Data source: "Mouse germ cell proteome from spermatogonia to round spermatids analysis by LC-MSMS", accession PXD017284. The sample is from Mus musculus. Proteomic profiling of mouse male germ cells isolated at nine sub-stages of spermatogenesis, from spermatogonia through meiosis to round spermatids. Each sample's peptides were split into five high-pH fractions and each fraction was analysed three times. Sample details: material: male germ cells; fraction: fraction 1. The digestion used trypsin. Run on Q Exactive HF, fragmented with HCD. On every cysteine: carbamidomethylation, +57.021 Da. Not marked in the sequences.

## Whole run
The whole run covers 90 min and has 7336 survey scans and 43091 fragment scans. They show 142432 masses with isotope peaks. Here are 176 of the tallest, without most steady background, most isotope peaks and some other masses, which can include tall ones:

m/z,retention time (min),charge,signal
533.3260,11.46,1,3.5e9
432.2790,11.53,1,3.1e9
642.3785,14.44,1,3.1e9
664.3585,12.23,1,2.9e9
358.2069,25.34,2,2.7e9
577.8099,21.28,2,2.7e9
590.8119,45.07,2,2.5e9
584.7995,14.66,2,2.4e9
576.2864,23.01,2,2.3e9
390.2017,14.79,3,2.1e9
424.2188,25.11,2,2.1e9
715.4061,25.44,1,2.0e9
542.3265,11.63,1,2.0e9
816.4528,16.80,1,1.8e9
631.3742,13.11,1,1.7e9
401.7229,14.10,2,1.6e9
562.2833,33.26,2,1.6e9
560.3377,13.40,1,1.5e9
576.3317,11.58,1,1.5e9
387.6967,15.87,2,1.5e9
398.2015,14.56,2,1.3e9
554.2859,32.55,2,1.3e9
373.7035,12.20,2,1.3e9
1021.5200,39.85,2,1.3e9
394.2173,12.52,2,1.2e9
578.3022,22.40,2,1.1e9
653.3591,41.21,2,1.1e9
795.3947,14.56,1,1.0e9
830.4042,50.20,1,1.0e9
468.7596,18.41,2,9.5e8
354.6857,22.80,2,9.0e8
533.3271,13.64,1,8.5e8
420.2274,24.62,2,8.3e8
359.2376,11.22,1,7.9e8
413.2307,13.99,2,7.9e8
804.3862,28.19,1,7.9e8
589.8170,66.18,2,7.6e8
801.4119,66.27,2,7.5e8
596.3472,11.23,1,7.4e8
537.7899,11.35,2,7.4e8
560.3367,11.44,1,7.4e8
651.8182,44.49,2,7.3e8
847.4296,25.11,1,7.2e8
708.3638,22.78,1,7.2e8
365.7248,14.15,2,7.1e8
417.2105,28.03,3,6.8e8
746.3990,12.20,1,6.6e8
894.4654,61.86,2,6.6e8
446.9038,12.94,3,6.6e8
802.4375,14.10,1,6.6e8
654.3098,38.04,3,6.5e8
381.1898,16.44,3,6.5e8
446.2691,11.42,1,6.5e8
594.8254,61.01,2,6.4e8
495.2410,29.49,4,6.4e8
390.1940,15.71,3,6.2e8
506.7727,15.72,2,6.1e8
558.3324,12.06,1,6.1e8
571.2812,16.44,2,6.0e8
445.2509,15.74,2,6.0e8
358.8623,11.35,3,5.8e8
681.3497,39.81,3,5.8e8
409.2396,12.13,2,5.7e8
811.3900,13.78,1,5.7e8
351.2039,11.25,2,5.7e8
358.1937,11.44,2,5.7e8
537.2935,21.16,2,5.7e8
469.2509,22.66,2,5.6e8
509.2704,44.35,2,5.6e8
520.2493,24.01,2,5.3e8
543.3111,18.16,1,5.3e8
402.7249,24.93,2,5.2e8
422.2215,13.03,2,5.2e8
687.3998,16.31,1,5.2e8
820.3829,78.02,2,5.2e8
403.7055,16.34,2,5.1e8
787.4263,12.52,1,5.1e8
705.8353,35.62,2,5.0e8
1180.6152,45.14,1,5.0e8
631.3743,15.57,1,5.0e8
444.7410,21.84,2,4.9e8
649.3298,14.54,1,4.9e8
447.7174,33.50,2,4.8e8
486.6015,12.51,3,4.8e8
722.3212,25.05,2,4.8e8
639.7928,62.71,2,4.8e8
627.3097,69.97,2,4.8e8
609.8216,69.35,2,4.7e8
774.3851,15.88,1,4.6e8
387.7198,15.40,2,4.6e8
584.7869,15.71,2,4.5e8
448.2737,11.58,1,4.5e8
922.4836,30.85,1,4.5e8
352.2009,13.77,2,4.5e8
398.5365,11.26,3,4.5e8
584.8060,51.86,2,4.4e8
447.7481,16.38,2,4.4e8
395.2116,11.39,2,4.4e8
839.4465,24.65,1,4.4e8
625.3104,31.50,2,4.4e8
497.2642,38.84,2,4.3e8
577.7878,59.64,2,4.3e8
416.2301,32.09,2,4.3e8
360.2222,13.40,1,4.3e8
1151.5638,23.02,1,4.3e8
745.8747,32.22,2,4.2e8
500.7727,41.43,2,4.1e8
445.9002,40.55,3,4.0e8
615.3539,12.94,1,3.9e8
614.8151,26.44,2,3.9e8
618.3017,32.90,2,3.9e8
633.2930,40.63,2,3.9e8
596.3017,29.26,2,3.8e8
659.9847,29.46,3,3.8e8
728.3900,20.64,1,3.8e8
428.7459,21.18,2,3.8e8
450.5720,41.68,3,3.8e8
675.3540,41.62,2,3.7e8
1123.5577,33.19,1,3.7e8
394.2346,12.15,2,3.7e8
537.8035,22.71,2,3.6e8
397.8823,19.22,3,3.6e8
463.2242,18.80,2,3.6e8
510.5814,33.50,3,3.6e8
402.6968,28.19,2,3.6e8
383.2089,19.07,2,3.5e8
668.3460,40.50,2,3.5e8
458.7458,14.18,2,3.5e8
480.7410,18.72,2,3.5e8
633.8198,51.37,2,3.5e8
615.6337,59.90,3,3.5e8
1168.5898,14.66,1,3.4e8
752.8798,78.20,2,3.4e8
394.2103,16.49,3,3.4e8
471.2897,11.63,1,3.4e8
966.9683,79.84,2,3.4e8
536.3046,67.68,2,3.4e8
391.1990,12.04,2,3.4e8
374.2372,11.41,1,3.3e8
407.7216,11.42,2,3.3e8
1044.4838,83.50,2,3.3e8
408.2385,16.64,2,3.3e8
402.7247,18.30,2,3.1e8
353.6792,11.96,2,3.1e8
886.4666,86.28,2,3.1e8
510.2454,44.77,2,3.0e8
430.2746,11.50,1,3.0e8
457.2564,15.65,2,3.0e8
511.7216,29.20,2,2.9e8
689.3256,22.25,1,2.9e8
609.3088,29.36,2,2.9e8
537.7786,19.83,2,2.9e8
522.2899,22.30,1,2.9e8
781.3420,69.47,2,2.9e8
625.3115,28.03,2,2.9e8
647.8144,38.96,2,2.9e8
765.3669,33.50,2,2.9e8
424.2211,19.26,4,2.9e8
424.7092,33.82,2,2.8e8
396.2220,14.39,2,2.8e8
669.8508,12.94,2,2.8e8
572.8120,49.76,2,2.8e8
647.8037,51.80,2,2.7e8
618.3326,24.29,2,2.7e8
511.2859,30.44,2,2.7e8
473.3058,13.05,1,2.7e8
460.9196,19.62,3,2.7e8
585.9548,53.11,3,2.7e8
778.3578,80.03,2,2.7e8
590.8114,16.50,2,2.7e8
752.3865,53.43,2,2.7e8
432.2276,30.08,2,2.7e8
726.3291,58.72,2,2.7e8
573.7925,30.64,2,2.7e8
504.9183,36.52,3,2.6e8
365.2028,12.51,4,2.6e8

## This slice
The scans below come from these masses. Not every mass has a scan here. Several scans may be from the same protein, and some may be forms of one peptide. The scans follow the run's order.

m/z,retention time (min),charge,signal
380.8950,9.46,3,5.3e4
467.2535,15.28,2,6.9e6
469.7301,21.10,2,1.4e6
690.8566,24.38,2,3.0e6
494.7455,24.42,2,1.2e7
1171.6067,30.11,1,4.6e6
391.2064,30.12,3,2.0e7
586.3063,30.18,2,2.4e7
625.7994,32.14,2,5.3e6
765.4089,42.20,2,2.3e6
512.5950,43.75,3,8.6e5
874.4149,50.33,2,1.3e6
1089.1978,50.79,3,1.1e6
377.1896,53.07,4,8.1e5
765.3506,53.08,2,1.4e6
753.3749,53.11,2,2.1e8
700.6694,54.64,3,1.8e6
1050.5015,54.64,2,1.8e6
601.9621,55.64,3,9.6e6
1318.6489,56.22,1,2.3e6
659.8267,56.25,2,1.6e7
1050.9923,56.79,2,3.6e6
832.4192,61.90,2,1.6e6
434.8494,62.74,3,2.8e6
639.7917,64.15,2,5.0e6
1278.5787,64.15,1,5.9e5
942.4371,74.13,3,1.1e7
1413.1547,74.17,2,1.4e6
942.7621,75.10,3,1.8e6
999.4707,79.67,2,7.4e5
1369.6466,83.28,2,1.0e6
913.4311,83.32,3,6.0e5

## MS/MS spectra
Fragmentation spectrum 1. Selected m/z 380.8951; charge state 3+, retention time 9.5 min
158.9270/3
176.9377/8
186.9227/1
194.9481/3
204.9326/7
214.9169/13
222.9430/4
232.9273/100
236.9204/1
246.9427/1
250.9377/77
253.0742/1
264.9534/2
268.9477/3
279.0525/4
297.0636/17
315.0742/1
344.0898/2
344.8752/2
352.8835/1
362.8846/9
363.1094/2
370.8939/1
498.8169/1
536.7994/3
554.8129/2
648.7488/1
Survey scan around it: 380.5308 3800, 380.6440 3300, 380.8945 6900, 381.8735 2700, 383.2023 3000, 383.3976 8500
Peaks accounted for: -
Potential peptides: no peptide assigned

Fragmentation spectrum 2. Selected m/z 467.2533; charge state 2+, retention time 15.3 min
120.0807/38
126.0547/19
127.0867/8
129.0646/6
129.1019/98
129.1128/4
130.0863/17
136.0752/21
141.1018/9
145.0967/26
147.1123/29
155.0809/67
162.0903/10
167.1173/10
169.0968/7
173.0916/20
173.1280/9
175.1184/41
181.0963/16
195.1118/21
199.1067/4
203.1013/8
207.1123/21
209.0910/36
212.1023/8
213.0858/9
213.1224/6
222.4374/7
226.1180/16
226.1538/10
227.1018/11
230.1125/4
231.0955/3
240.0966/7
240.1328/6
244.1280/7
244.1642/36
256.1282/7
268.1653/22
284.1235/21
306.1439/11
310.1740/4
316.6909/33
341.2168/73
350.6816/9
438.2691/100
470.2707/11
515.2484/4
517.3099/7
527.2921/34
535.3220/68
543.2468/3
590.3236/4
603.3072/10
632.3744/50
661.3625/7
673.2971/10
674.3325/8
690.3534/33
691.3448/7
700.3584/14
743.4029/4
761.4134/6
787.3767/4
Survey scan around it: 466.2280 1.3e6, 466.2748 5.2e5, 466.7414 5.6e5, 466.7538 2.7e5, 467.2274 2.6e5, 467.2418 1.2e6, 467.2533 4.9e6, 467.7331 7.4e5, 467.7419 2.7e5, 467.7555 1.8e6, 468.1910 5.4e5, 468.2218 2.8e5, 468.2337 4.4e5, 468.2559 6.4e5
Peaks accounted for: y1 +K = 147.1123 | y2 +P = 244.1642 | y3 +P = 341.2168 | y4 +P = 438.2691 | y5 +P = 535.3220 | y5++ = 268.1653 | y6 +P = 632.3744 | y6++ = 316.6909 | y7 +E = 761.4134 | b2 +AT = 173.0916 | y1-H2O = 129.1019 | y1-NH3 = 130.0863 | y2-H2O = 226.1538 | y7-H2O = 743.4029 | b2-H2O = 155.0809 | b3-H2O = 284.1235 | a2 = 145.0967 | internal PP-CO = 167.1173 | internal PP = 195.1118 | internal EP-CO = 199.1067 | internal TE-CO = 203.1013 | internal EP-H2O = 209.0910 | internal TE-H2O = 213.0858 | internal EP = 227.1018 | internal TE = 231.0955
Potential peptides:
1. ATEPPPPPK (very strong, 99%)
From: Cyclin-K (Ccnk, O88874)

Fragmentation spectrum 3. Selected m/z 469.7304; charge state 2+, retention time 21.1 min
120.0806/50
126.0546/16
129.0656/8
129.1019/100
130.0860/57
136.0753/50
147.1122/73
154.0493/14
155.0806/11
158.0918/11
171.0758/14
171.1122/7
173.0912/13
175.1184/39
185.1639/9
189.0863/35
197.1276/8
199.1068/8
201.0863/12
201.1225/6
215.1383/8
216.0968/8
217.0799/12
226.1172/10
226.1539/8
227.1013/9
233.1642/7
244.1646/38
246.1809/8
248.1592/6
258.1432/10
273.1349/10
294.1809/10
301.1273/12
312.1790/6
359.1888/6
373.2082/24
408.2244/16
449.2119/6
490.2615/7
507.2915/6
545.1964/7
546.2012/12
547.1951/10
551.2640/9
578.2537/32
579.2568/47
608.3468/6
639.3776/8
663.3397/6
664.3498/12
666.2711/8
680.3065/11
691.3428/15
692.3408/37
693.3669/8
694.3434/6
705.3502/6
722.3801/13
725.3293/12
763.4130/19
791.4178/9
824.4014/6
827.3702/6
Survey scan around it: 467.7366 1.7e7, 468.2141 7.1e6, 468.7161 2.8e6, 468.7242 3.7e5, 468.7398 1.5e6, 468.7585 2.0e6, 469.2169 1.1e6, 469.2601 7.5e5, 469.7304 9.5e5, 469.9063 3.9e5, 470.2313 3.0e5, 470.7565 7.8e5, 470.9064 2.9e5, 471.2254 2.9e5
Peaks accounted for: y1 +K = 147.1122 | y2 +F = 294.1809 | y3 +N = 408.2244 | y4 +V = 507.2915 | y5 +T = 608.3468 | y6 +N = 722.3801 | b2 +SE = 217.0799 | y1-H2O = 129.1019 | y1-NH3 = 130.0860 | y4-NH3 = 490.2615 | y6-NH3 = 705.3502 | a2 = 189.0863 | F immonium = 120.0806
Potential peptides:
1. SENTVNFK (very strong, 99%)
From: CASP8-associated protein 2 (Casp8ap2, Q9WUF3)

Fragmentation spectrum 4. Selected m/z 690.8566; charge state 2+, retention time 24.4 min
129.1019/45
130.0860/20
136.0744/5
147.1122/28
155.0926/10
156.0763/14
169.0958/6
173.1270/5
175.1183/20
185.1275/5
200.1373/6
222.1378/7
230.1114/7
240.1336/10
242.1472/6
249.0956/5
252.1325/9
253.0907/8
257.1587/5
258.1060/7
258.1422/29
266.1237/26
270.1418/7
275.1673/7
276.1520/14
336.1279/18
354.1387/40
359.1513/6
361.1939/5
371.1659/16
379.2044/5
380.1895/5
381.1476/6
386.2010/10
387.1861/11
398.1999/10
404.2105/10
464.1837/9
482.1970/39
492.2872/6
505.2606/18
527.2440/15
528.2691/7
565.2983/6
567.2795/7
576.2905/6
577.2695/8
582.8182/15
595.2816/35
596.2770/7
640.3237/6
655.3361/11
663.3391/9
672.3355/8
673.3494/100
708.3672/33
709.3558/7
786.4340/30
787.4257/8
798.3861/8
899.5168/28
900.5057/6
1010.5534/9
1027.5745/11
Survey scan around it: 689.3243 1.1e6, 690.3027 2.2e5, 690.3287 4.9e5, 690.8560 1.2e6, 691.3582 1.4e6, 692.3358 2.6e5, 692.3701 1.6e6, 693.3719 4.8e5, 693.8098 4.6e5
Peaks accounted for: y1 +K = 147.1122 | y2 +E = 276.1520 | y3 +Q = 404.2105 | y4 +T = 505.2606 | y5 +A = 576.2905 | y6 +P = 673.3494 | y7 +L = 786.4340 | y8 +L = 899.5168 | y9 +Q = 1027.5745 | y10++ +H = 582.8182 | b3 +TDH = 354.1387 | b4 +Q = 482.1970 | b5 +L = 595.2816 | b6 +L = 708.3672 | y1-H2O = 129.1019 | y1-NH3 = 130.0860 | y2-H2O = 258.1422 | y3-H2O = 386.2010 | y3-NH3 = 387.1861 | y6-H2O = 655.3361 | y9-NH3 = 1010.5534 | b3-H2O = 336.1279 | b4-H2O = 464.1837 | b5-H2O = 577.2695 | internal PA = 169.0958 | internal TQ = 230.1114 | internal QL = 242.1472 | internal PAT-H2O = 252.1325 | internal DH = 253.0907 | internal QE = 258.1060 | internal HQ = 266.1237 | internal PAT = 270.1418 | internal HQL = 379.2044 | internal DHQ = 381.1476 | internal PATQ = 398.1999 | internal HQLL = 492.2872 | internal PATQE = 527.2440
Potential peptides:
1. TDHQLLPATQEK (very strong, 99%)
From: Threonine--tRNA ligase 2, cytoplasmic (Tars3, Q8BLY2)

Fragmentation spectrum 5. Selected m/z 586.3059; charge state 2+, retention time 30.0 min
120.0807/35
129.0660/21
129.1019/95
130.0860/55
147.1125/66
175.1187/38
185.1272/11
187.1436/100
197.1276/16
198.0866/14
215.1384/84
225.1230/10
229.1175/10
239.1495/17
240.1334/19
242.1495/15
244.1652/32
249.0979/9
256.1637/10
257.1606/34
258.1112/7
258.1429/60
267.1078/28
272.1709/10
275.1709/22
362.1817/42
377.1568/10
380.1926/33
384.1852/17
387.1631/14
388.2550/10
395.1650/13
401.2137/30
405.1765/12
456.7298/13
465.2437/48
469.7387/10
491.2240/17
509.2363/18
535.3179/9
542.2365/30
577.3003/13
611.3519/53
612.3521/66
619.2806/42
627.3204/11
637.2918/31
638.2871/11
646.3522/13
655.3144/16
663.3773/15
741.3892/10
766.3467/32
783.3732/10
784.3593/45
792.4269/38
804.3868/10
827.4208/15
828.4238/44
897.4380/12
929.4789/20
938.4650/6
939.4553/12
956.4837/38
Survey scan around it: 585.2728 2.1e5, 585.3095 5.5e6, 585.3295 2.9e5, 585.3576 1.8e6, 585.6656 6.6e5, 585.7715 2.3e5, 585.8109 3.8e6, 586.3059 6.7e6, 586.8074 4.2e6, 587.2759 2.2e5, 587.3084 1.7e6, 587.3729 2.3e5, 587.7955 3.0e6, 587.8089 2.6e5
Peaks accounted for: y1 +K = 147.1125 | y2 +Q = 275.1709 | y3 +L = 388.2550 | y4 +F = 535.3179 | y5 +Q = 663.3773 | y6 +E = 792.4269 | y7 +H = 929.4789 | y7++ = 465.2437 | b3 +EIH = 380.1926 | b4 +E = 509.2363 | b5 +Q = 637.2918 | b6 +F = 784.3593 | b7 +L = 897.4380 | y1-H2O = 129.1019 | y1-NH3 = 130.0860 | y2-H2O = 257.1606 | y2-NH3 = 258.1429 | y5-NH3 = 646.3522 | y7-NH3++ = 456.7298 | b2-H2O = 225.1230 | b3-H2O = 362.1817 | b4-H2O = 491.2240 | b5-H2O = 619.2806 | b6-H2O = 766.3467 | a2 = 215.1384 | precursor-H2O++ = 577.3003 | internal LQ = 242.1495 | internal HE-H2O = 249.0979 | internal HE = 267.1078 | internal HEQ-H2O = 377.1568 | internal EQF-H2O = 387.1631 | internal HEQ = 395.1650 | internal EQF = 405.1765 | internal HEQF = 542.2365 | F immonium = 120.0807
Potential peptides:
1. EIHEQFLQK (very strong, 99%)
From: RIKEN cDNA 1700013H16 gene (1700013H16Rik, Q9DAC5)

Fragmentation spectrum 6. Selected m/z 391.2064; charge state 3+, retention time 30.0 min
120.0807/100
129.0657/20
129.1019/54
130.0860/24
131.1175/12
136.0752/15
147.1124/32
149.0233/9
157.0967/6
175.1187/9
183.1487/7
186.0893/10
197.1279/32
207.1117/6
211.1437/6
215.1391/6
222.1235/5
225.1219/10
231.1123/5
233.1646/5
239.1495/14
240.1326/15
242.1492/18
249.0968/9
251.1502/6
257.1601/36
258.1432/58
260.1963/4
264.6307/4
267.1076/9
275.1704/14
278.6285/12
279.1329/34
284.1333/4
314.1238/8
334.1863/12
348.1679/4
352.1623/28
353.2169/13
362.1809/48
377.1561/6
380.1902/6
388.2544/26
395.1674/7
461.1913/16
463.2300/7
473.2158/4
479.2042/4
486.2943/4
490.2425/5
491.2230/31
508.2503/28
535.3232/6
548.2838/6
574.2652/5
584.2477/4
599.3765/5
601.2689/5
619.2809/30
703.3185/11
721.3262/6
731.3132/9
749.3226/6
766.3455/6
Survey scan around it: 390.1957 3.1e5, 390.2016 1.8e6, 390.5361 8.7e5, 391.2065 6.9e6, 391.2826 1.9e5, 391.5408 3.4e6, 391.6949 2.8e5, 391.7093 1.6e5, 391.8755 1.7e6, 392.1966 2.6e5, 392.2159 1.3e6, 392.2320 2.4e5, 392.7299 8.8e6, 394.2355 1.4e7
The same neutral mass as scan 5, in a different charge state and at about the same time. The peaks in common include scan 5's b3, y1, y2, y3 and y4.
Peaks accounted for: y1 +K = 147.1124 | y2 +Q = 275.1704 | y3 +L = 388.2544 | y4 +F = 535.3232 | b3 +EIH = 380.1902 | y1-H2O = 129.1019 | y1-NH3 = 130.0860 | y2-H2O = 257.1601 | y2-NH3 = 258.1432 | b2-H2O = 225.1219 | b3-H2O = 362.1809 | b4-H2O = 491.2230 | b5-H2O = 619.2809 | b6-H2O = 766.3455 | a2 = 215.1391 | internal LQ = 242.1492 | internal HE-H2O = 249.0968 | internal IH = 251.1502 | internal HE = 267.1076 | internal HEQ-H2O = 377.1561 | internal HEQ = 395.1674 | internal IHEQ = 508.2503 | F immonium = 120.0807
Potential peptides:
1. EIHEQFLQK (very strong, 99%)
From: RIKEN cDNA 1700013H16 gene (1700013H16Rik, Q9DAC5)

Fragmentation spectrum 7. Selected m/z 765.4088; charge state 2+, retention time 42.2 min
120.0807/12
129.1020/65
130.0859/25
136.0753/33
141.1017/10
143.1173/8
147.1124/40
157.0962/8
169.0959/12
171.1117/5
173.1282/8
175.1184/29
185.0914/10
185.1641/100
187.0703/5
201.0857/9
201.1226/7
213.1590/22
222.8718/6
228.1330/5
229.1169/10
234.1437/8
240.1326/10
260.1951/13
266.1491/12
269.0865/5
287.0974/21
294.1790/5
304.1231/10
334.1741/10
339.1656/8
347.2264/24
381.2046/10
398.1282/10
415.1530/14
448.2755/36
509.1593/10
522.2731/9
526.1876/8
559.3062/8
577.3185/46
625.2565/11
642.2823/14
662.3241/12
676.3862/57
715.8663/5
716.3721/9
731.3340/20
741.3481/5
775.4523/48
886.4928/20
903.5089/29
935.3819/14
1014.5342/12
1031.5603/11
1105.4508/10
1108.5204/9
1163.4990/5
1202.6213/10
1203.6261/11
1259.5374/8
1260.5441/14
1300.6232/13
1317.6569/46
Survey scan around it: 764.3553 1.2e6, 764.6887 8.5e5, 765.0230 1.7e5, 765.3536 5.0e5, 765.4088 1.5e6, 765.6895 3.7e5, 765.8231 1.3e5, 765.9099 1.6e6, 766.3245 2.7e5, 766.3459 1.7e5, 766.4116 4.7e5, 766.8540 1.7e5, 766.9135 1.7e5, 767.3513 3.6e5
Peaks accounted for: y1 +K = 147.1124 | y2 +L = 260.1951 | y3 +S = 347.2264 | y4 +T = 448.2755 | y5 +E = 577.3185 | y6 +V = 676.3862 | y7 +V = 775.4523 | y8 +Q = 903.5089 | y9 +Q = 1031.5603 | y11 +GN = 1202.6213 | y12 +N[Deamidated] = 1317.6569 | y13++ +L = 715.8663 | b2 +VL = 213.1590 | y1-H2O = 129.1020 | y1-NH3 = 130.0859 | y5-H2O = 559.3062 | y8-NH3 = 886.4928 | y9-NH3 = 1014.5342 | y12-NH3 = 1300.6232 | a2 = 185.1641 | internal SL-CO = 173.1282 | internal SL = 201.1226 | internal QV = 228.1330 | internal LN[Deamidated] = 229.1169 | internal N[Deamidated]GN = 287.0974 | internal N[Deamidated]GNQ = 415.1530 | y11 iso1 = 1203.6261
Potential peptides:
1. VLN[Deamidated]GNQQVVETSLK (moderate, 80%)
2. VLNGN[Deamidated]QQVVETSLK (very weak, 20%)
From: FMR1-interacting protein NUFIP2 (Nufip2, Q5F2E7)

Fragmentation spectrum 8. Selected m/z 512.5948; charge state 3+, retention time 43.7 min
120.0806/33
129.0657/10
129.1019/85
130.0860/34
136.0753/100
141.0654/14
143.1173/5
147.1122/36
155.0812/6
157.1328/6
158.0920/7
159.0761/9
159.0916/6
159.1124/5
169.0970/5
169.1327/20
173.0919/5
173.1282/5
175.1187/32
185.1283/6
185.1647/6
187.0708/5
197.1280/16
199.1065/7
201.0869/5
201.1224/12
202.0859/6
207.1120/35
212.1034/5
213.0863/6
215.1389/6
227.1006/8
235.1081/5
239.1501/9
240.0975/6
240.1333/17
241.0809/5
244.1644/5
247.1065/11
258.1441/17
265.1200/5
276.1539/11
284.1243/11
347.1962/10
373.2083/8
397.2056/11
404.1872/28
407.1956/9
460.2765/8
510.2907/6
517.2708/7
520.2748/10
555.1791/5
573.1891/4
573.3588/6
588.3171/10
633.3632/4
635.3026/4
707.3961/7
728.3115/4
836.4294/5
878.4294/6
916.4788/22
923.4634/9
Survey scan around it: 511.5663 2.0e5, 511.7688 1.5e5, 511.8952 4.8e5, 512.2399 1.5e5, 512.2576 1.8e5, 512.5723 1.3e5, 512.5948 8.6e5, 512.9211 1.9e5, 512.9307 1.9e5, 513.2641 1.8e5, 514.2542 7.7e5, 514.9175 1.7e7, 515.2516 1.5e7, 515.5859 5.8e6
Peaks accounted for: y1 +K = 147.1122 | y2 +E = 276.1539 | y3 +M = 407.1956 | y4 +L = 520.2748 | y5 +L = 633.3632 | y8 +PAD = 916.4788 | b2 +AY = 235.1081 | y1-H2O = 129.1019 | y1-NH3 = 130.0860 | y2-H2O = 258.1441 | a2 = 207.1120 | internal PAD = 284.1243 | internal PADL = 397.2056 | internal PADLL = 510.2907 | Y immonium = 136.0753
Potential peptides:
1. AYEQKPADLLMEK (very strong, 99%)
From: DNA excision repair protein ERCC-1 (Ercc1, P07903)

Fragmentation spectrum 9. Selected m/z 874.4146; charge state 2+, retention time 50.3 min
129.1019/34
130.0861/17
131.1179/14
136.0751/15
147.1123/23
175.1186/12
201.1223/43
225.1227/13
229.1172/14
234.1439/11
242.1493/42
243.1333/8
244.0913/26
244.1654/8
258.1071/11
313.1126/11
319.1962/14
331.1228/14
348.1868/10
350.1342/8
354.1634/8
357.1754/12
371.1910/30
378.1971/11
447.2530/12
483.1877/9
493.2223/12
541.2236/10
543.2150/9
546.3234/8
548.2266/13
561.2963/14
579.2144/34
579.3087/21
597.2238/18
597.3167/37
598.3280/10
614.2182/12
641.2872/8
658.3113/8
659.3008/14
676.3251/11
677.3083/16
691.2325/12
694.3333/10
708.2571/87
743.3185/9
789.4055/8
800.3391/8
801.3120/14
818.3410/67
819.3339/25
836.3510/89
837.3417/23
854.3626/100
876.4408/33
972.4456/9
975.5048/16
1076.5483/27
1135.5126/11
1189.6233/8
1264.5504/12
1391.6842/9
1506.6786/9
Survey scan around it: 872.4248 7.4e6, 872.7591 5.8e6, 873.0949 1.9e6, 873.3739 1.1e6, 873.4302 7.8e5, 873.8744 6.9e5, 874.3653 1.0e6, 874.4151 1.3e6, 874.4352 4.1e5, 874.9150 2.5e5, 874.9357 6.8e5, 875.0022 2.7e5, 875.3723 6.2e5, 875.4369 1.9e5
Peaks accounted for: y1 +K = 147.1123 | y2 +S = 234.1439 | y3 +N = 348.1868 | y5 +HI = 598.3280 | y8 +MEN = 972.4456 | y9 +Y = 1135.5126 | y10 +E = 1264.5504 | y12 +EI = 1506.6786 | b2 +IQ = 242.1493 | b3 +E = 371.1910 | y1-H2O = 129.1019 | y1-NH3 = 130.0861 | b2-NH3 = 225.1227 | b3-NH3 = 354.1634 | Y immonium = 136.0751
Potential peptides:
1. IQEIEYMENHINSK (very strong, 99%)
From: Macoilin (Maco1, Q7TQE6)

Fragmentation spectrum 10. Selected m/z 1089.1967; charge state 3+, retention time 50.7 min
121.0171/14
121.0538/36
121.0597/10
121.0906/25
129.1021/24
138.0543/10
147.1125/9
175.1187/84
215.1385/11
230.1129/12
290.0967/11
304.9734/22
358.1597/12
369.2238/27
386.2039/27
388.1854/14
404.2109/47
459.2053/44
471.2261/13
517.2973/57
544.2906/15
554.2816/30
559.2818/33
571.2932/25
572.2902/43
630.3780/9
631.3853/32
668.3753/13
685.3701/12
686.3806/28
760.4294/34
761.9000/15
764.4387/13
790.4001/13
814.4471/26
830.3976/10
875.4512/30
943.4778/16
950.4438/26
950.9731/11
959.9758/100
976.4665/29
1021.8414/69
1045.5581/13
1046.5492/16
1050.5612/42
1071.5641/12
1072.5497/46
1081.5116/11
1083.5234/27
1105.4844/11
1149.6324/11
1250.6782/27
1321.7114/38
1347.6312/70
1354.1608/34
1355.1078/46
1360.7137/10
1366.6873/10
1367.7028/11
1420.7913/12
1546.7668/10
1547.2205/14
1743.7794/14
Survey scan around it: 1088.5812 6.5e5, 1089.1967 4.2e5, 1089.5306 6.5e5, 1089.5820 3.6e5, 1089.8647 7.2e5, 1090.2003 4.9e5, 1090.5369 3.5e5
Peaks accounted for: y1 +R = 175.1187 | y7 = 790.4001 | y9 +GE = 976.4665 | y12 +LEE = 1347.6312 | y16 = 1743.7794 | y17++ +R = 950.4438 | y25++ = 1354.1608 | y28+++ +SLR = 1021.8414 | b3 +SDS = 290.0967 | b5 +LR = 559.2818 | b13 = 1366.6873 | b14++ +R = 761.9000 | b18++ = 959.9758 | y3-NH3 = 388.1854 | b18-H2O++ = 950.9731 | precursor-NH3+++ = 1083.5234 | internal DLE = 358.1597 | internal ALNS = 386.2039
Potential peptides:
1. SDSLRPALNSPVERPSPDLEEGEASVQTER (strong, 90%)
From: E3 ubiquitin-protein ligase AMFR (Amfr, Q9R049)

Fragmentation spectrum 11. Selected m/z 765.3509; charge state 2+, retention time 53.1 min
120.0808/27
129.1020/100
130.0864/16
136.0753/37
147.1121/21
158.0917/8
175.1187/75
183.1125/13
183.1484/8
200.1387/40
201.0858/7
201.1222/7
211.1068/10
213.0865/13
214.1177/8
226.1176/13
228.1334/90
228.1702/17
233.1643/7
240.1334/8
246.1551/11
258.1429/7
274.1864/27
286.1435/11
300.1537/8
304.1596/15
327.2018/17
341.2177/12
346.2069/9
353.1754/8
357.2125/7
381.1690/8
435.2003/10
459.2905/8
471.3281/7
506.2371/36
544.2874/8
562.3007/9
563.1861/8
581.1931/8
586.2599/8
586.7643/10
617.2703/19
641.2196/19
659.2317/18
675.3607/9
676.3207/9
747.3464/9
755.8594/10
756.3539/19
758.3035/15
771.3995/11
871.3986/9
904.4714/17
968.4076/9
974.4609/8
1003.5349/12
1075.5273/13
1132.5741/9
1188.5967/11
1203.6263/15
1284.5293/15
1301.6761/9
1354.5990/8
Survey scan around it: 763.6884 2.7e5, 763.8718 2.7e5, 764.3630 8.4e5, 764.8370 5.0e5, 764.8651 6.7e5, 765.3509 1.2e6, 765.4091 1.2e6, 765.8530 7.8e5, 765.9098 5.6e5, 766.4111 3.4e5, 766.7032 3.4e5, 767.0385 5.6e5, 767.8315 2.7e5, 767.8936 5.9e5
Peaks accounted for: y1 +R = 175.1187 | y2 +E = 304.1596 | y3 +M = 435.2003 | y4 +A = 506.2371 | y5 +E[Cation:Al] = 659.2317 | y6 +V = 758.3035 | y7 +I = 871.3986 | b2 +VK = 228.1702 | b3 +E = 357.2125 | y1-NH3 = 158.0917 | y5-H2O = 641.2196 | y8-NH3 = 968.4076 | y11-H2O = 1284.5293 | precursor-H2O++ = 756.3539 | internal NIV = 327.2018
Potential peptides:
1. VKEGMNIVEAMER, carrying an aluminium ion in place of three protons (+23.958 Da) at an undetermined site (strong, 90%)
From: Peptidyl-prolyl cis-trans isomerase A (Ppia, P17742)

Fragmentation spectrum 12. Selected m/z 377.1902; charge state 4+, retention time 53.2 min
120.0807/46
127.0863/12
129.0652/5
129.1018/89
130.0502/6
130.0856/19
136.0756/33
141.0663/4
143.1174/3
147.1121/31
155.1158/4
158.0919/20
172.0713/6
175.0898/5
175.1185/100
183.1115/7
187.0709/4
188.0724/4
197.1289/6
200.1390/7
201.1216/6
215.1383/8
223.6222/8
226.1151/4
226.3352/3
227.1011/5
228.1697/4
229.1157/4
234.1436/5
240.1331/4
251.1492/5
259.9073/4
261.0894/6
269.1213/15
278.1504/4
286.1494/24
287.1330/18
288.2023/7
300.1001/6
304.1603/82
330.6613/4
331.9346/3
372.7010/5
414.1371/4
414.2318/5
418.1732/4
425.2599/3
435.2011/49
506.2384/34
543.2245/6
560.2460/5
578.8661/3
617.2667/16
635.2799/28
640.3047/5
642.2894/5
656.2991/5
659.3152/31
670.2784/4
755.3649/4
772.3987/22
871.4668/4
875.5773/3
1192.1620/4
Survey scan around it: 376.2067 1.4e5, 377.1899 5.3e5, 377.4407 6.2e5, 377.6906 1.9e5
Against scan 11, this peptide measures about 23.96 Da lighter. Shared peaks include scan 11's b2, y1, y2, y3 and y4. Moved by the same mass: scan 11's y5 to 635.2799.
Peaks accounted for: y1 +R = 175.1185 | y2 +E = 304.1603 | y3 +M = 435.2011 | y4 +A = 506.2384 | y5 +E = 635.2799 | b2 +VK = 228.1697 | b4 +EG = 414.2318 | b6 +MN = 659.3152 | b7 +I = 772.3987 | b8 +V = 871.4668 | y1-NH3 = 158.0919 | y2-H2O = 286.1494 | y2-NH3 = 287.1330 | y3-NH3 = 418.1732 | y5-H2O = 617.2667 | b6-NH3 = 642.2894 | internal EG = 187.0709 | internal VE-CO = 201.1216 | internal VE = 229.1157 | internal ME = 261.0894
Potential peptides:
1. VKEGMNIVEAMER (very strong, 98%)
From: Peptidyl-prolyl cis-trans isomerase A (Ppia, P17742)

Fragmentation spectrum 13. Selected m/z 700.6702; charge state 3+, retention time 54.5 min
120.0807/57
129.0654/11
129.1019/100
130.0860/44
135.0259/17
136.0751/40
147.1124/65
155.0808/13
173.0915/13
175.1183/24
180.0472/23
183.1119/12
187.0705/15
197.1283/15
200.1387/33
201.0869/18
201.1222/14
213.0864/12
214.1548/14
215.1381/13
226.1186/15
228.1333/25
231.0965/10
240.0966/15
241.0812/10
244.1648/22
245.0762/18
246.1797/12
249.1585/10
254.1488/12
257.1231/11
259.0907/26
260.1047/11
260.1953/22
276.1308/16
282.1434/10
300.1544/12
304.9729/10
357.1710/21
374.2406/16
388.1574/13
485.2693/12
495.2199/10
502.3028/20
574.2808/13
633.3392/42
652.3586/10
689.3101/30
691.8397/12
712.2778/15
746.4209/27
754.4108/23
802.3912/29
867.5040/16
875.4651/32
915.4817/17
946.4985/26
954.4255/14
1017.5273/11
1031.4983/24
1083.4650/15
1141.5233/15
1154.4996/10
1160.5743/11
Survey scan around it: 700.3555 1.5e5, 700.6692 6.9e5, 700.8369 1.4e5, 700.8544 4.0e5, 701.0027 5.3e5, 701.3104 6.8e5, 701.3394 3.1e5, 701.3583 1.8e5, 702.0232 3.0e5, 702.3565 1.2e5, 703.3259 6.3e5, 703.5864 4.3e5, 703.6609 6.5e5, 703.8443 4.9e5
Peaks accounted for: y1 +K = 147.1124 | y2 +V = 246.1797 | y3 +Q = 374.2406 | y4 +Q = 502.3028 | y5 +M = 633.3392 | y6 +L = 746.4209 | y7 +E = 875.4651 | y8 +A = 946.4985 | y9 +A = 1017.5273 | b10 = 954.4255 | b11 +E = 1083.4650 | b12 +A = 1154.4996 | y1-H2O = 129.1019 | y1-NH3 = 130.0860 | y4-NH3 = 485.2693 | b2-NH3 = 226.1186 | internal PGV = 254.1488
Potential peptides:
1. KNPGVGNGDDEAAELMQQVK (very strong, 99%)
From: Microtubule-associated protein RP/EB family member 1 (Mapre1, Q61166)

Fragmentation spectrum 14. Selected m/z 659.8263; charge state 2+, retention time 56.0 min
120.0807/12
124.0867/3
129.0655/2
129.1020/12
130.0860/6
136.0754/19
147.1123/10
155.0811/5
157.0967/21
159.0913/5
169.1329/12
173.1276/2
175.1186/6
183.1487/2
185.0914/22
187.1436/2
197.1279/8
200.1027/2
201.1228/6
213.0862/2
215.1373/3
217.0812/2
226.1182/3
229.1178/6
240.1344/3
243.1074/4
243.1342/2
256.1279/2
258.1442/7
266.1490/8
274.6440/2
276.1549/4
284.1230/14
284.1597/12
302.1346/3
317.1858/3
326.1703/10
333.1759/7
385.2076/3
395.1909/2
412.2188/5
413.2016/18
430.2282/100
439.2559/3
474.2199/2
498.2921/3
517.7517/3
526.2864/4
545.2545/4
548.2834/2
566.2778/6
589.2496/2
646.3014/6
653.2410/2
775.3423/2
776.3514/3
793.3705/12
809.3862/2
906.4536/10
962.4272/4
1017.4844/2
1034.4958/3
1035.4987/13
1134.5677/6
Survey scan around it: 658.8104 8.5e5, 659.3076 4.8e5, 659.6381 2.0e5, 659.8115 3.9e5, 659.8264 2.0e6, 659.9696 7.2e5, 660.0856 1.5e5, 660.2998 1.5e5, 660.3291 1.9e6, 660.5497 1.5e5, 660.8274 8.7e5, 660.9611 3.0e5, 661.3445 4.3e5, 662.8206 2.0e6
Peaks accounted for: y1 +K = 147.1123 | y2 +E = 276.1549 | y3 +G = 333.1759 | y4 +P = 430.2282 | y5 +D = 545.2545 | y6 +T = 646.3014 | y7 +F = 793.3705 | y8 +L = 906.4536 | y9 +E = 1035.4987 | y10 +V = 1134.5677 | b2 +SP = 185.0914 | b3 +V = 284.1597 | b4 +E = 413.2016 | b5 +L = 526.2864 | y1-H2O = 129.1020 | y1-NH3 = 130.0860 | y2-H2O = 258.1442 | y4-H2O = 412.2188 | y7-NH3 = 776.3514 | y9-H2O = 1017.4844 | b3-H2O = 266.1490 | b4-H2O = 395.1909 | a2 = 157.0967 | a4 = 385.2076 | a5 = 498.2921 | internal PG = 155.0811 | internal PV-CO = 169.1329 | internal PV = 197.1279 | internal VE-CO = 201.1228 | internal DP = 213.0862 | internal EL-CO = 215.1373 | internal TD = 217.0812 | internal VE = 229.1178 | internal EL = 243.1342 | internal PGE = 284.1230 | internal PVE = 326.1703 | internal PVEL = 439.2559 | F immonium = 120.0807
Potential peptides:
1. SPVELFTDPGEK (very strong, 99%)
From: RIKEN cDNA 1700013H16 gene (1700013H16Rik, Q9DAC5)

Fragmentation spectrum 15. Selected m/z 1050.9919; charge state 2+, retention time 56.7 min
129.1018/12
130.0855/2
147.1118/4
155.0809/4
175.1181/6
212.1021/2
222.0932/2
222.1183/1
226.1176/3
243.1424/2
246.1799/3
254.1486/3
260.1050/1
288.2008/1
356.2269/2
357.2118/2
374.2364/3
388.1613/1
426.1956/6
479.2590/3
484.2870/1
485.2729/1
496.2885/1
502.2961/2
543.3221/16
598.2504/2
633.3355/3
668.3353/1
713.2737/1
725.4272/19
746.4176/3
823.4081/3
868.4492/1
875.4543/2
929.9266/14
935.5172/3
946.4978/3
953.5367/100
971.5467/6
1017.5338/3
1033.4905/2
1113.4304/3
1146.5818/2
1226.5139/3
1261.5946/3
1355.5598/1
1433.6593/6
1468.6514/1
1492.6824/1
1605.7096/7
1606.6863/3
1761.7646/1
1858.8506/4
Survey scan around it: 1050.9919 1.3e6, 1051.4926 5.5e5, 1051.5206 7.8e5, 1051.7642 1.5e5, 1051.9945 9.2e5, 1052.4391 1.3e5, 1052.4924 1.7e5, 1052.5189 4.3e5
Against scan 13, this peptide measures about 0.98 Da heavier. The peaks in common include scan 13's y2, y3, y4, y5, y6, y7, y8 and y9.
Peaks accounted for: y1 +K = 147.1118 | y2 +V = 246.1799 | y3 +Q = 374.2364 | y4 +Q = 502.2961 | y5 +M = 633.3355 | y6 +L = 746.4176 | y7 +E = 875.4543 | y8 +A = 946.4978 | y9 +A = 1017.5338 | y10 +E = 1146.5818 | y11 +D = 1261.5946 | y13 +GD = 1433.6593 | y15 +GN[Deamidated] = 1605.7096 | y17 +GV = 1761.7646 | y18 +P = 1858.8506 | y18++ = 929.9266 | b2 +KN = 243.1424 | b5 +PGV = 496.2885 | b7 +GN[Deamidated] = 668.3353 | b13 = 1226.5139 | b14 +E = 1355.5598 | b15 +L = 1468.6514 | y1-H2O = 129.1018 | y1-NH3 = 130.0855 | y3-H2O = 356.2269 | y3-NH3 = 357.2118 | y4-H2O = 484.2870 | y4-NH3 = 485.2729 | b2-NH3 = 226.1176 | b5-NH3 = 479.2590 | internal PGV = 254.1486 | internal MQQ = 388.1613 | internal PGVGN[Deamidated] = 426.1956
Potential peptides:
1. KNPGVGN[Deamidated]GDDEAAELMQQVK (very strong, 98%)
From: Microtubule-associated protein RP/EB family member 1 (Mapre1, Q61166)

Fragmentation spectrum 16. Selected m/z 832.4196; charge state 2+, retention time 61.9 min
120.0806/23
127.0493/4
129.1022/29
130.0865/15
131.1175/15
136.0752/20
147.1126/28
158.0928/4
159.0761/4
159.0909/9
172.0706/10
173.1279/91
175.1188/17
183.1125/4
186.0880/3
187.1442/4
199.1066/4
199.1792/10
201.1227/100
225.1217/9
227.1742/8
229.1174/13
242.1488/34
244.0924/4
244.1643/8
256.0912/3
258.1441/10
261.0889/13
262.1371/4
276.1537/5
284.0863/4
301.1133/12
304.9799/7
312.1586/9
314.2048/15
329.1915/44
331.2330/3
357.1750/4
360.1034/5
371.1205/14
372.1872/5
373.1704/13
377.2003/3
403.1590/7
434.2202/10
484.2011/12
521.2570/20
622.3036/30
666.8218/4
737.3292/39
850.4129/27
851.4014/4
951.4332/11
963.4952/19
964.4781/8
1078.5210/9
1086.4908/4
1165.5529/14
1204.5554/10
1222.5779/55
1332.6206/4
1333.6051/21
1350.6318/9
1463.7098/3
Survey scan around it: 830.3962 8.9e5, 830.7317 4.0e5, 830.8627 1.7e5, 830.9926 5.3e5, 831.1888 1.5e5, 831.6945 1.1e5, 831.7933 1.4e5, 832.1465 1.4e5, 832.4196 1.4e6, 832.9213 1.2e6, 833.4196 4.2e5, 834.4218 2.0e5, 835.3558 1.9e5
Peaks accounted for: y1 +K = 147.1126 | y2 +E = 276.1537 | y3 +T = 377.2003 | y4 +G = 434.2202 | y5 +S = 521.2570 | y6 +T = 622.3036 | y7 +D = 737.3292 | y8 +L = 850.4129 | y9 +L = 963.4952 | y10 +D = 1078.5210 | y11 +S = 1165.5529 | y12 +G = 1222.5779 | y13 +Q = 1350.6318 | y14 +L = 1463.7098 | b2 +SL = 201.1227 | b3 +L = 314.2048 | y1-H2O = 129.1022 | y1-NH3 = 130.0865 | y2-H2O = 258.1441 | y12-H2O = 1204.5554 | y13-H2O = 1332.6206 | y13-NH3 = 1333.6051 | y13-H2O++ = 666.8218 | b2-H2O = 183.1125 | a2 = 173.1279 | internal QG-CO = 158.0928 | internal GT = 159.0761 | internal QG = 186.0880 | internal LL-CO = 199.1792 | internal LL = 227.1742 | internal DL = 229.1174 | internal LQ = 242.1488 | internal GSDL = 373.1704
Potential peptides:
1. SLLQGSDLLDTSGTEK (very strong, 99%)
From: CASP8-associated protein 2 (Casp8ap2, Q9WUF3)

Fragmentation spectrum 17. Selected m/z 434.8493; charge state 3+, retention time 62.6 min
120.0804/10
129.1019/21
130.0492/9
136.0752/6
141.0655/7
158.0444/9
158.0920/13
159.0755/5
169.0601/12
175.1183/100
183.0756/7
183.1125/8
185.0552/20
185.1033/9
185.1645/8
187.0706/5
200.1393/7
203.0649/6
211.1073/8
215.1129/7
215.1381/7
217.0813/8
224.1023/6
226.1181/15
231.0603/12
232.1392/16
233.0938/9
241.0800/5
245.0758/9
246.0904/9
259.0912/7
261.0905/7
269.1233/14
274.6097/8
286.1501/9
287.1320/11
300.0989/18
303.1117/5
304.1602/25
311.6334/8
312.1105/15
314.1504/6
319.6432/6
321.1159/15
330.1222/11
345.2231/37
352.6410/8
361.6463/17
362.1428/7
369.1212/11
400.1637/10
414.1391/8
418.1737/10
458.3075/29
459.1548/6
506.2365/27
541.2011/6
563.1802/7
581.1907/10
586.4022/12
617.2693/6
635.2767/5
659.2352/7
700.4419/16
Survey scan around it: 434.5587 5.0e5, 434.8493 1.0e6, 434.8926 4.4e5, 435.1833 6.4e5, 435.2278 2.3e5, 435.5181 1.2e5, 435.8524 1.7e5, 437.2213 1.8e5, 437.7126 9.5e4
Peaks accounted for: y1 +R = 175.1183 | y3 +ME[Cation:Al] = 459.1548 | y5 +EA = 659.2352 | y5++ = 330.1222 | b2 +EG = 187.0706 | y1-NH3 = 158.0920 | y5-H2O++ = 321.1159 | b2-H2O = 169.0601 | b3-H2O = 300.0989 | b4-H2O = 414.1391 | a2 = 159.0755 | internal GMN = 303.1117
Potential peptides:
1. EGMNIVEAMER and an aluminium ion in place of three protons (+23.958 Da), position not fixed by the fragments (very weak, 30%)
2. something else (moderate, 70%)
From: Peptidyl-prolyl cis-trans isomerase A (Ppia, P17742), if the peptide is right

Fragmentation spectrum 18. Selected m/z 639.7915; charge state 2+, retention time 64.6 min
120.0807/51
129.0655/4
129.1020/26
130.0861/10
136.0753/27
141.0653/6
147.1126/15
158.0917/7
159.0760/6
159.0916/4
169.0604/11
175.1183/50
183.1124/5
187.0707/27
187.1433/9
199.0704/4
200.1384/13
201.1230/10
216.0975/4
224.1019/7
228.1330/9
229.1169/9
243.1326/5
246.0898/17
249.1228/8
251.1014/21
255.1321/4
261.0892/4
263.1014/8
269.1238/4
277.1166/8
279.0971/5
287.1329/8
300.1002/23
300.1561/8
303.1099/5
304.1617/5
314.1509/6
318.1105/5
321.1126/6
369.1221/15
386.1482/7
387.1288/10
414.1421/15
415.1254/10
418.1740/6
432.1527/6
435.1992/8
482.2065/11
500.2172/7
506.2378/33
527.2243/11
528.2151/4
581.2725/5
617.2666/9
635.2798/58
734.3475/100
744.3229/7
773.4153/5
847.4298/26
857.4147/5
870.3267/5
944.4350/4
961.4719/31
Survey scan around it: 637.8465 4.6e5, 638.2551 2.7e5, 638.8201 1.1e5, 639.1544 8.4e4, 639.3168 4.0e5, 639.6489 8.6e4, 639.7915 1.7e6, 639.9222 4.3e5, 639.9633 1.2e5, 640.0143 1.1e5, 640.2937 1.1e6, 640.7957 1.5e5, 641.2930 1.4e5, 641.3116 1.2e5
Compared with scan 12, this peptide measures about 227.16 Da lighter. Recurring here: that scan's y1, y2, y3, y4 and y5. Moved by the same mass: scan 12's b4 to 187.0707 (b2 here), b6 to 432.1527 (b4 here).
Peaks accounted for: y1 +R = 175.1183 | y2 +E = 304.1617 | y3 +M = 435.1992 | y4 +A = 506.2378 | y5 +E = 635.2798 | y6 +V = 734.3475 | y7 +I = 847.4298 | y8 +N = 961.4719 | b2 +EG = 187.0707 | b3 +M = 318.1105 | b4 +N = 432.1527 | y1-NH3 = 158.0917 | y2-NH3 = 287.1329 | y3-NH3 = 418.1740 | y5-H2O = 617.2666 | b2-H2O = 169.0604 | b3-H2O = 300.1002 | b4-H2O = 414.1421 | b4-NH3 = 415.1254 | b5-H2O = 527.2243 | b5-NH3 = 528.2151 | a2 = 159.0760 | internal NI-CO = 200.1384 | internal VE-CO = 201.1230 | internal NI = 228.1330 | internal VE = 229.1169 | internal MN = 246.0898 | internal ME = 261.0892 | internal VEA = 300.1561 | internal GMN = 303.1099
Potential peptides:
1. EGMNIVEAMER (very strong, 99%)
From: Peptidyl-prolyl cis-trans isomerase A (Ppia, P17742)

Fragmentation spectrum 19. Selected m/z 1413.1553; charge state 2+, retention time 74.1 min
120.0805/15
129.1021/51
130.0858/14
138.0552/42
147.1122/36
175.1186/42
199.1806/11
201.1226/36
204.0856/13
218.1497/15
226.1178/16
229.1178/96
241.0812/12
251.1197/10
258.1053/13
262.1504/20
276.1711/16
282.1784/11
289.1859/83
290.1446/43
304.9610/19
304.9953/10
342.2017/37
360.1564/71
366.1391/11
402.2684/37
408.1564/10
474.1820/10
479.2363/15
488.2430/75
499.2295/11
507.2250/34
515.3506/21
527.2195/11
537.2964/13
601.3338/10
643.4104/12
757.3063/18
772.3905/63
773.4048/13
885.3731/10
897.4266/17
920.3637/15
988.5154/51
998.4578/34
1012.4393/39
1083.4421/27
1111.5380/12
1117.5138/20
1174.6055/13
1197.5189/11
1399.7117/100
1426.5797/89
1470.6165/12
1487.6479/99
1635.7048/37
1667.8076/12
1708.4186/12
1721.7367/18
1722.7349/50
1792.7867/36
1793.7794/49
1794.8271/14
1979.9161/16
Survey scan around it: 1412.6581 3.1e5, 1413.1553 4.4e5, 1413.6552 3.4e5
Peaks accounted for: y1 +K = 147.1122 | y2 +A = 218.1497 | y3 +A = 289.1859 | y4 +I = 402.2684 | y5 +L = 515.3506 | y6 +Q = 643.4104 | y9 +SEE = 988.5154 | y10 +W = 1174.6055 | y12 +PQ = 1399.7117 | b2 +VE = 229.1178 | b3 +M = 360.1564 | b4 +F = 507.2250 | b8 = 1012.4393 | b10 +AN = 1197.5189 | b12 +ND = 1426.5797 | y1-H2O = 129.1021 | y1-NH3 = 130.0858 | b18-NH3++ = 1083.4421 | a2 = 201.1226 | internal PQ = 226.1178 | internal EQ = 258.1053 | internal FK = 276.1711 | internal EMF = 408.1564 | internal SEEQ = 474.1820 | internal PQWS = 499.2295 | internal DPQW = 527.2195 | internal PQWSEE = 757.3063 | F immonium = 120.0805
Potential peptides:
1. VEMFFKDDANNDPQWSEEQLIAAK (very strong, 99%)
From: Bifunctional phosphoribosylaminoimidazole carboxylase/phosphoribosylaminoimidazole succinocarboxamide synthetase (Paics, Q9DCL9)

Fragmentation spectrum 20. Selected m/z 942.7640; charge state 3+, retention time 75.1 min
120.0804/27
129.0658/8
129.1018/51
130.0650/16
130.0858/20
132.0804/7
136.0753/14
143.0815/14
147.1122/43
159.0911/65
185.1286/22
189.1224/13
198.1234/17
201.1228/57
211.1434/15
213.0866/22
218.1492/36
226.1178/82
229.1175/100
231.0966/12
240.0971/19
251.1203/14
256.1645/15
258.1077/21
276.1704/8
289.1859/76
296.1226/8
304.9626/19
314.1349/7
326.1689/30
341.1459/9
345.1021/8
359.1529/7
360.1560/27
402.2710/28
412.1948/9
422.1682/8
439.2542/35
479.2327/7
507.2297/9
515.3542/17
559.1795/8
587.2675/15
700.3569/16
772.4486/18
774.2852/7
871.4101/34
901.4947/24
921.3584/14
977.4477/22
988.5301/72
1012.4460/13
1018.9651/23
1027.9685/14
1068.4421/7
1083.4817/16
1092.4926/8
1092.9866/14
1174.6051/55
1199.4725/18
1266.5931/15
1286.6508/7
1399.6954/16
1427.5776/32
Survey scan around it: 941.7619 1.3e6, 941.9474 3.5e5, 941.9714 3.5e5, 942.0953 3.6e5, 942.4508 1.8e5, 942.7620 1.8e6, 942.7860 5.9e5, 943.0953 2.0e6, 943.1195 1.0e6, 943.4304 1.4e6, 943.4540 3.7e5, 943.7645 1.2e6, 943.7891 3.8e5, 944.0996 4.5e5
Against scan 19, the neutral mass is about 0.97 Da heavier. The peaks in common include scan 19's y1, y2, y3, y4, y5, y9, y10 and y12. Moved by the same mass: that scan's b12 to 1427.5776.
Peaks accounted for: y1 +K = 147.1122 | y2 +A = 218.1492 | y3 +A = 289.1859 | y4 +I = 402.2710 | y5 +L = 515.3542 | y7 +EQ = 772.4486 | y8 +E = 901.4947 | y9 +S = 988.5301 | y10 +W = 1174.6051 | y12 +PQ = 1399.6954 | y12++ = 700.3569 | b2 +VE = 229.1175 | b3 +M = 360.1560 | b4 +F = 507.2297 | b8 = 1012.4460 | b9 +A = 1083.4817 | b12 +NN[Deamidated]D = 1427.5776 | y1-H2O = 129.1018 | y1-NH3 = 130.0858 | a2 = 201.1228 | a4 = 479.2327 | internal AA = 143.0815 | internal IA = 185.1286 | internal PQ-CO = 198.1234 | internal DP = 213.0866 | internal PQ = 226.1178 | internal EQ-H2O = 240.0971 | internal IAA = 256.1645 | internal EQ = 258.1077 | internal FK = 276.1704 | internal DPQ = 341.1459 | internal NN[Deamidated]D = 345.1021 | internal KDD = 359.1529 | internal PQW = 412.1948 | F immonium = 120.0804 | W immonium = 159.0911
Potential peptides:
1. VEMFFKDDANN[Deamidated]DPQWSEEQLIAAK (weak, 60%)
2. VEMFFKDDAN[Deamidated]NDPQWSEEQLIAAK (weak, 40%)
From: Bifunctional phosphoribosylaminoimidazole carboxylase/phosphoribosylaminoimidazole succinocarboxamide synthetase (Paics, Q9DCL9)

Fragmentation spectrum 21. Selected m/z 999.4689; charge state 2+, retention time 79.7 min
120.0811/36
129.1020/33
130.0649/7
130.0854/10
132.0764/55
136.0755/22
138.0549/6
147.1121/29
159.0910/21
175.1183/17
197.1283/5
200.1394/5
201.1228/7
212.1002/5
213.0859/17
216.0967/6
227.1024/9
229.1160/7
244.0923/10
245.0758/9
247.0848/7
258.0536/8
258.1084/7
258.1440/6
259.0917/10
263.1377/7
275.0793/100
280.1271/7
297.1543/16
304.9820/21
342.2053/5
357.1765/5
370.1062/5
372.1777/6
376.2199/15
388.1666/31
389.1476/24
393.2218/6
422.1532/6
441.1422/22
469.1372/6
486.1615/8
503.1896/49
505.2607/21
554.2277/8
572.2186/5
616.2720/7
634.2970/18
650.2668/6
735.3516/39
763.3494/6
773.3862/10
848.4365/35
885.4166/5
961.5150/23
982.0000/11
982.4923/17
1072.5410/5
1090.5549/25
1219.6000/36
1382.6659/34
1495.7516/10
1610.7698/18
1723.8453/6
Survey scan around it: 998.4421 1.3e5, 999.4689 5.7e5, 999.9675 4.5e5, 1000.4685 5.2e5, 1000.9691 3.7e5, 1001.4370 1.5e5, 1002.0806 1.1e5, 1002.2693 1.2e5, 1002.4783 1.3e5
Peaks accounted for: y1 +K = 147.1121 | y4 +GTA = 376.2199 | y5 +E = 505.2607 | y6 +E = 634.2970 | y7 +T = 735.3516 | y8 +L = 848.4365 | y9 +I = 961.5150 | y10 +E = 1090.5549 | y11 +E = 1219.6000 | y12 +Y = 1382.6659 | y13 +L = 1495.7516 | y14 +D = 1610.7698 | y15 +L = 1723.8453 | b2 +NC = 275.0793 | b3 +L = 388.1666 | b4 +D = 503.1896 | b5 +L = 616.2720 | y1-H2O = 129.1020 | y1-NH3 = 130.0854 | y2-H2O = 200.1394 | y2-NH3 = 201.1228 | y10-H2O = 1072.5410 | b2-NH3 = 258.0536 | b4-NH3 = 486.1615 | a2 = 247.0848 | internal LD = 229.1160 | internal EE = 259.0917 | internal EEI = 372.1777 | internal CLD = 389.1476 | internal YEE = 422.1532 | Y immonium = 136.0755
Potential peptides:
1. NCLDLYEEILTEEGTAK (very strong, 99%)
From: CASP8-associated protein 2 (Casp8ap2, Q9WUF3)

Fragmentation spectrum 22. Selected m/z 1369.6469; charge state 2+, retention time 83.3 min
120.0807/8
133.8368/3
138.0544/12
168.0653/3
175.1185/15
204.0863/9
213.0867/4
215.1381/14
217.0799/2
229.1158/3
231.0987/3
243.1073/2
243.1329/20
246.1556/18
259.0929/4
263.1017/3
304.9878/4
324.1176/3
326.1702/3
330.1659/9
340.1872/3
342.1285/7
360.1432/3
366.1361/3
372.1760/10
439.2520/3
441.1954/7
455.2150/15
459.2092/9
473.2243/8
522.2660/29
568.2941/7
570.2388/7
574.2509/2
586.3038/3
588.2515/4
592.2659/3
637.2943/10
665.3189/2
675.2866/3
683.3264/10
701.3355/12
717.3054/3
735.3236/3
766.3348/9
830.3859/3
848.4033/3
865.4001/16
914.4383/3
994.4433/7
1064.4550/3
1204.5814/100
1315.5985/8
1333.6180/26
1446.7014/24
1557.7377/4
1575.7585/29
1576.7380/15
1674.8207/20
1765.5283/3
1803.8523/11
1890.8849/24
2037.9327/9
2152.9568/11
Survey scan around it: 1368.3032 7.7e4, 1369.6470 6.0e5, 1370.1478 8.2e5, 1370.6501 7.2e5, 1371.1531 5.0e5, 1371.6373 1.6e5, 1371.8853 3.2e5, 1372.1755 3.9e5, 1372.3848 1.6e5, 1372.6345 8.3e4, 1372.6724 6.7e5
Peaks accounted for: y1 +R = 175.1185 | y2 +A = 246.1556 | y4 +FE = 522.2660 | y5 +D = 637.2943 | y6 +E = 766.3348 | y7 +V = 865.4001 | y8 +E = 994.4433 | y10 +PI = 1204.5814 | y11 +E = 1333.6180 | y12 +L = 1446.7014 | y13 +E = 1575.7585 | y14 +V = 1674.8207 | y15 +E = 1803.8523 | y16 +S = 1890.8849 | y17 +F = 2037.9327 | y18 +D = 2152.9568 | b2 +LE = 243.1329 | b3 +E = 372.1760 | b4 +T = 473.2243 | b5 +L = 586.3038 | b6 +D = 701.3355 | b7 +F = 848.4033 | y11-H2O = 1315.5985 | y13-H2O = 1557.7377 | b4-H2O = 455.2150 | b5-H2O = 568.2941 | b6-H2O = 683.3264 | b7-H2O = 830.3859 | a2 = 215.1381 | internal ET-H2O = 213.0867 | internal SE = 217.0799 | internal LD = 229.1158 | internal ET = 231.0987 | internal EE = 259.0929 | internal DF = 263.1017 | internal TLD = 330.1659 | internal LEP = 340.1872 | internal PIEV = 439.2520 | internal ETLD = 459.2092 | F immonium = 120.0807
Potential peptides:
1. LEETLDFSEVELEPIEVEDFEAR (very strong, 99%)
From: E3 ubiquitin-protein ligase AMFR (Amfr, Q9R049)

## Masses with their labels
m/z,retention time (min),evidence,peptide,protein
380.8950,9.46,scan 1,not assigned,-
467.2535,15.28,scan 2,ATEPPPPPK,Ccnk
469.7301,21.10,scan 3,SENTVNFK,Casp8ap2
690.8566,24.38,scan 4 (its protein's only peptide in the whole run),TDHQLLPATQEK,Tars3 (rests on one peptide)
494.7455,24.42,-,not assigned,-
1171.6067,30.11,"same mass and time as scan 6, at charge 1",EIHEQFLQK,RIKEN cDNA 1700013H16 gene (Q9DAC5)
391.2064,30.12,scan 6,EIHEQFLQK,RIKEN cDNA 1700013H16 gene (Q9DAC5)
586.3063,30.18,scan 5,EIHEQFLQK,RIKEN cDNA 1700013H16 gene (Q9DAC5)
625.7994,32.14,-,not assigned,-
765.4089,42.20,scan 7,VLN[Deamidated]GNQQVVETSLK (site uncertain),Nufip2
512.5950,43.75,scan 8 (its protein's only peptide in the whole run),AYEQKPADLLMEK,Ercc1 (rests on one peptide)
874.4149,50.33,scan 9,IQEIEYMENHINSK,Maco1
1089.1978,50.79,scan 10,SDSLRPALNSPVERPSPDLEEGEASVQTER,Amfr
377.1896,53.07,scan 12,VKEGMNIVEAMER,Ppia
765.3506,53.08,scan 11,VKEGMNIVEAMER with an aluminium ion in place of three protons (+23.958 Da) (unlocalised),Ppia
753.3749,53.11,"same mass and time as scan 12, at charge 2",VKEGMNIVEAMER,Ppia
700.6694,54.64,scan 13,KNPGVGNGDDEAAELMQQVK,Mapre1
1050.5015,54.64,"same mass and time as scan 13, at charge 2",KNPGVGNGDDEAAELMQQVK,Mapre1
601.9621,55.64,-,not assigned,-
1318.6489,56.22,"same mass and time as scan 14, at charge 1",SPVELFTDPGEK,RIKEN cDNA 1700013H16 gene (Q9DAC5)
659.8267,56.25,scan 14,SPVELFTDPGEK,RIKEN cDNA 1700013H16 gene (Q9DAC5)
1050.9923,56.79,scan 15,KNPGVGN[Deamidated]GDDEAAELMQQVK,Mapre1
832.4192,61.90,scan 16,SLLQGSDLLDTSGTEK,Casp8ap2
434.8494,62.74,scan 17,"EGMNIVEAMER, carrying an aluminium ion in place of three protons (+23.958 Da) at an undetermined site (only a guess)","Ppia, if the peptide is right"
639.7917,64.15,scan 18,EGMNIVEAMER,Ppia
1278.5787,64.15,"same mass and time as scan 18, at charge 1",EGMNIVEAMER,Ppia
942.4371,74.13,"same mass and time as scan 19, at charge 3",VEMFFKDDANNDPQWSEEQLIAAK,Paics
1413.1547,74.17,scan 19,VEMFFKDDANNDPQWSEEQLIAAK,Paics
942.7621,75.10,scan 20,VEMFFKDDANN[Deamidated]DPQWSEEQLIAAK (site uncertain),Paics
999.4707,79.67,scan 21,NCLDLYEEILTEEGTAK,Casp8ap2
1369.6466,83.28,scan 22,LEETLDFSEVELEPIEVEDFEAR,Amfr
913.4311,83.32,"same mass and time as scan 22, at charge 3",LEETLDFSEVELEPIEVEDFEAR,Amfr

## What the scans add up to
- Scans 3, 16 and 21: 3 peptides of CASP8-associated protein 2 (Casp8ap2, Q9WUF3). These scans cover residues 53-69, 1181-1188 and 1298-1313 of its 1962 residues.
- Scans 5, 6 and 14: 2 peptides of RIKEN cDNA 1700013H16 gene (1700013H16Rik, Q9DAC5). These scans cover residues 124-135 and 243-251 of its 291 residues.
- Scans 10 and 22: 2 peptides of E3 ubiquitin-protein ligase AMFR (Amfr, Q9R049). These scans cover residues 507-536 and 545-567 of its 643 residues.
- Scans 11, 12 and 18: 2 peptides of Peptidyl-prolyl cis-trans isomerase A (Ppia, P17742). These scans cover residues 132-144 of its 164 residues. Scan 17 may belong here too.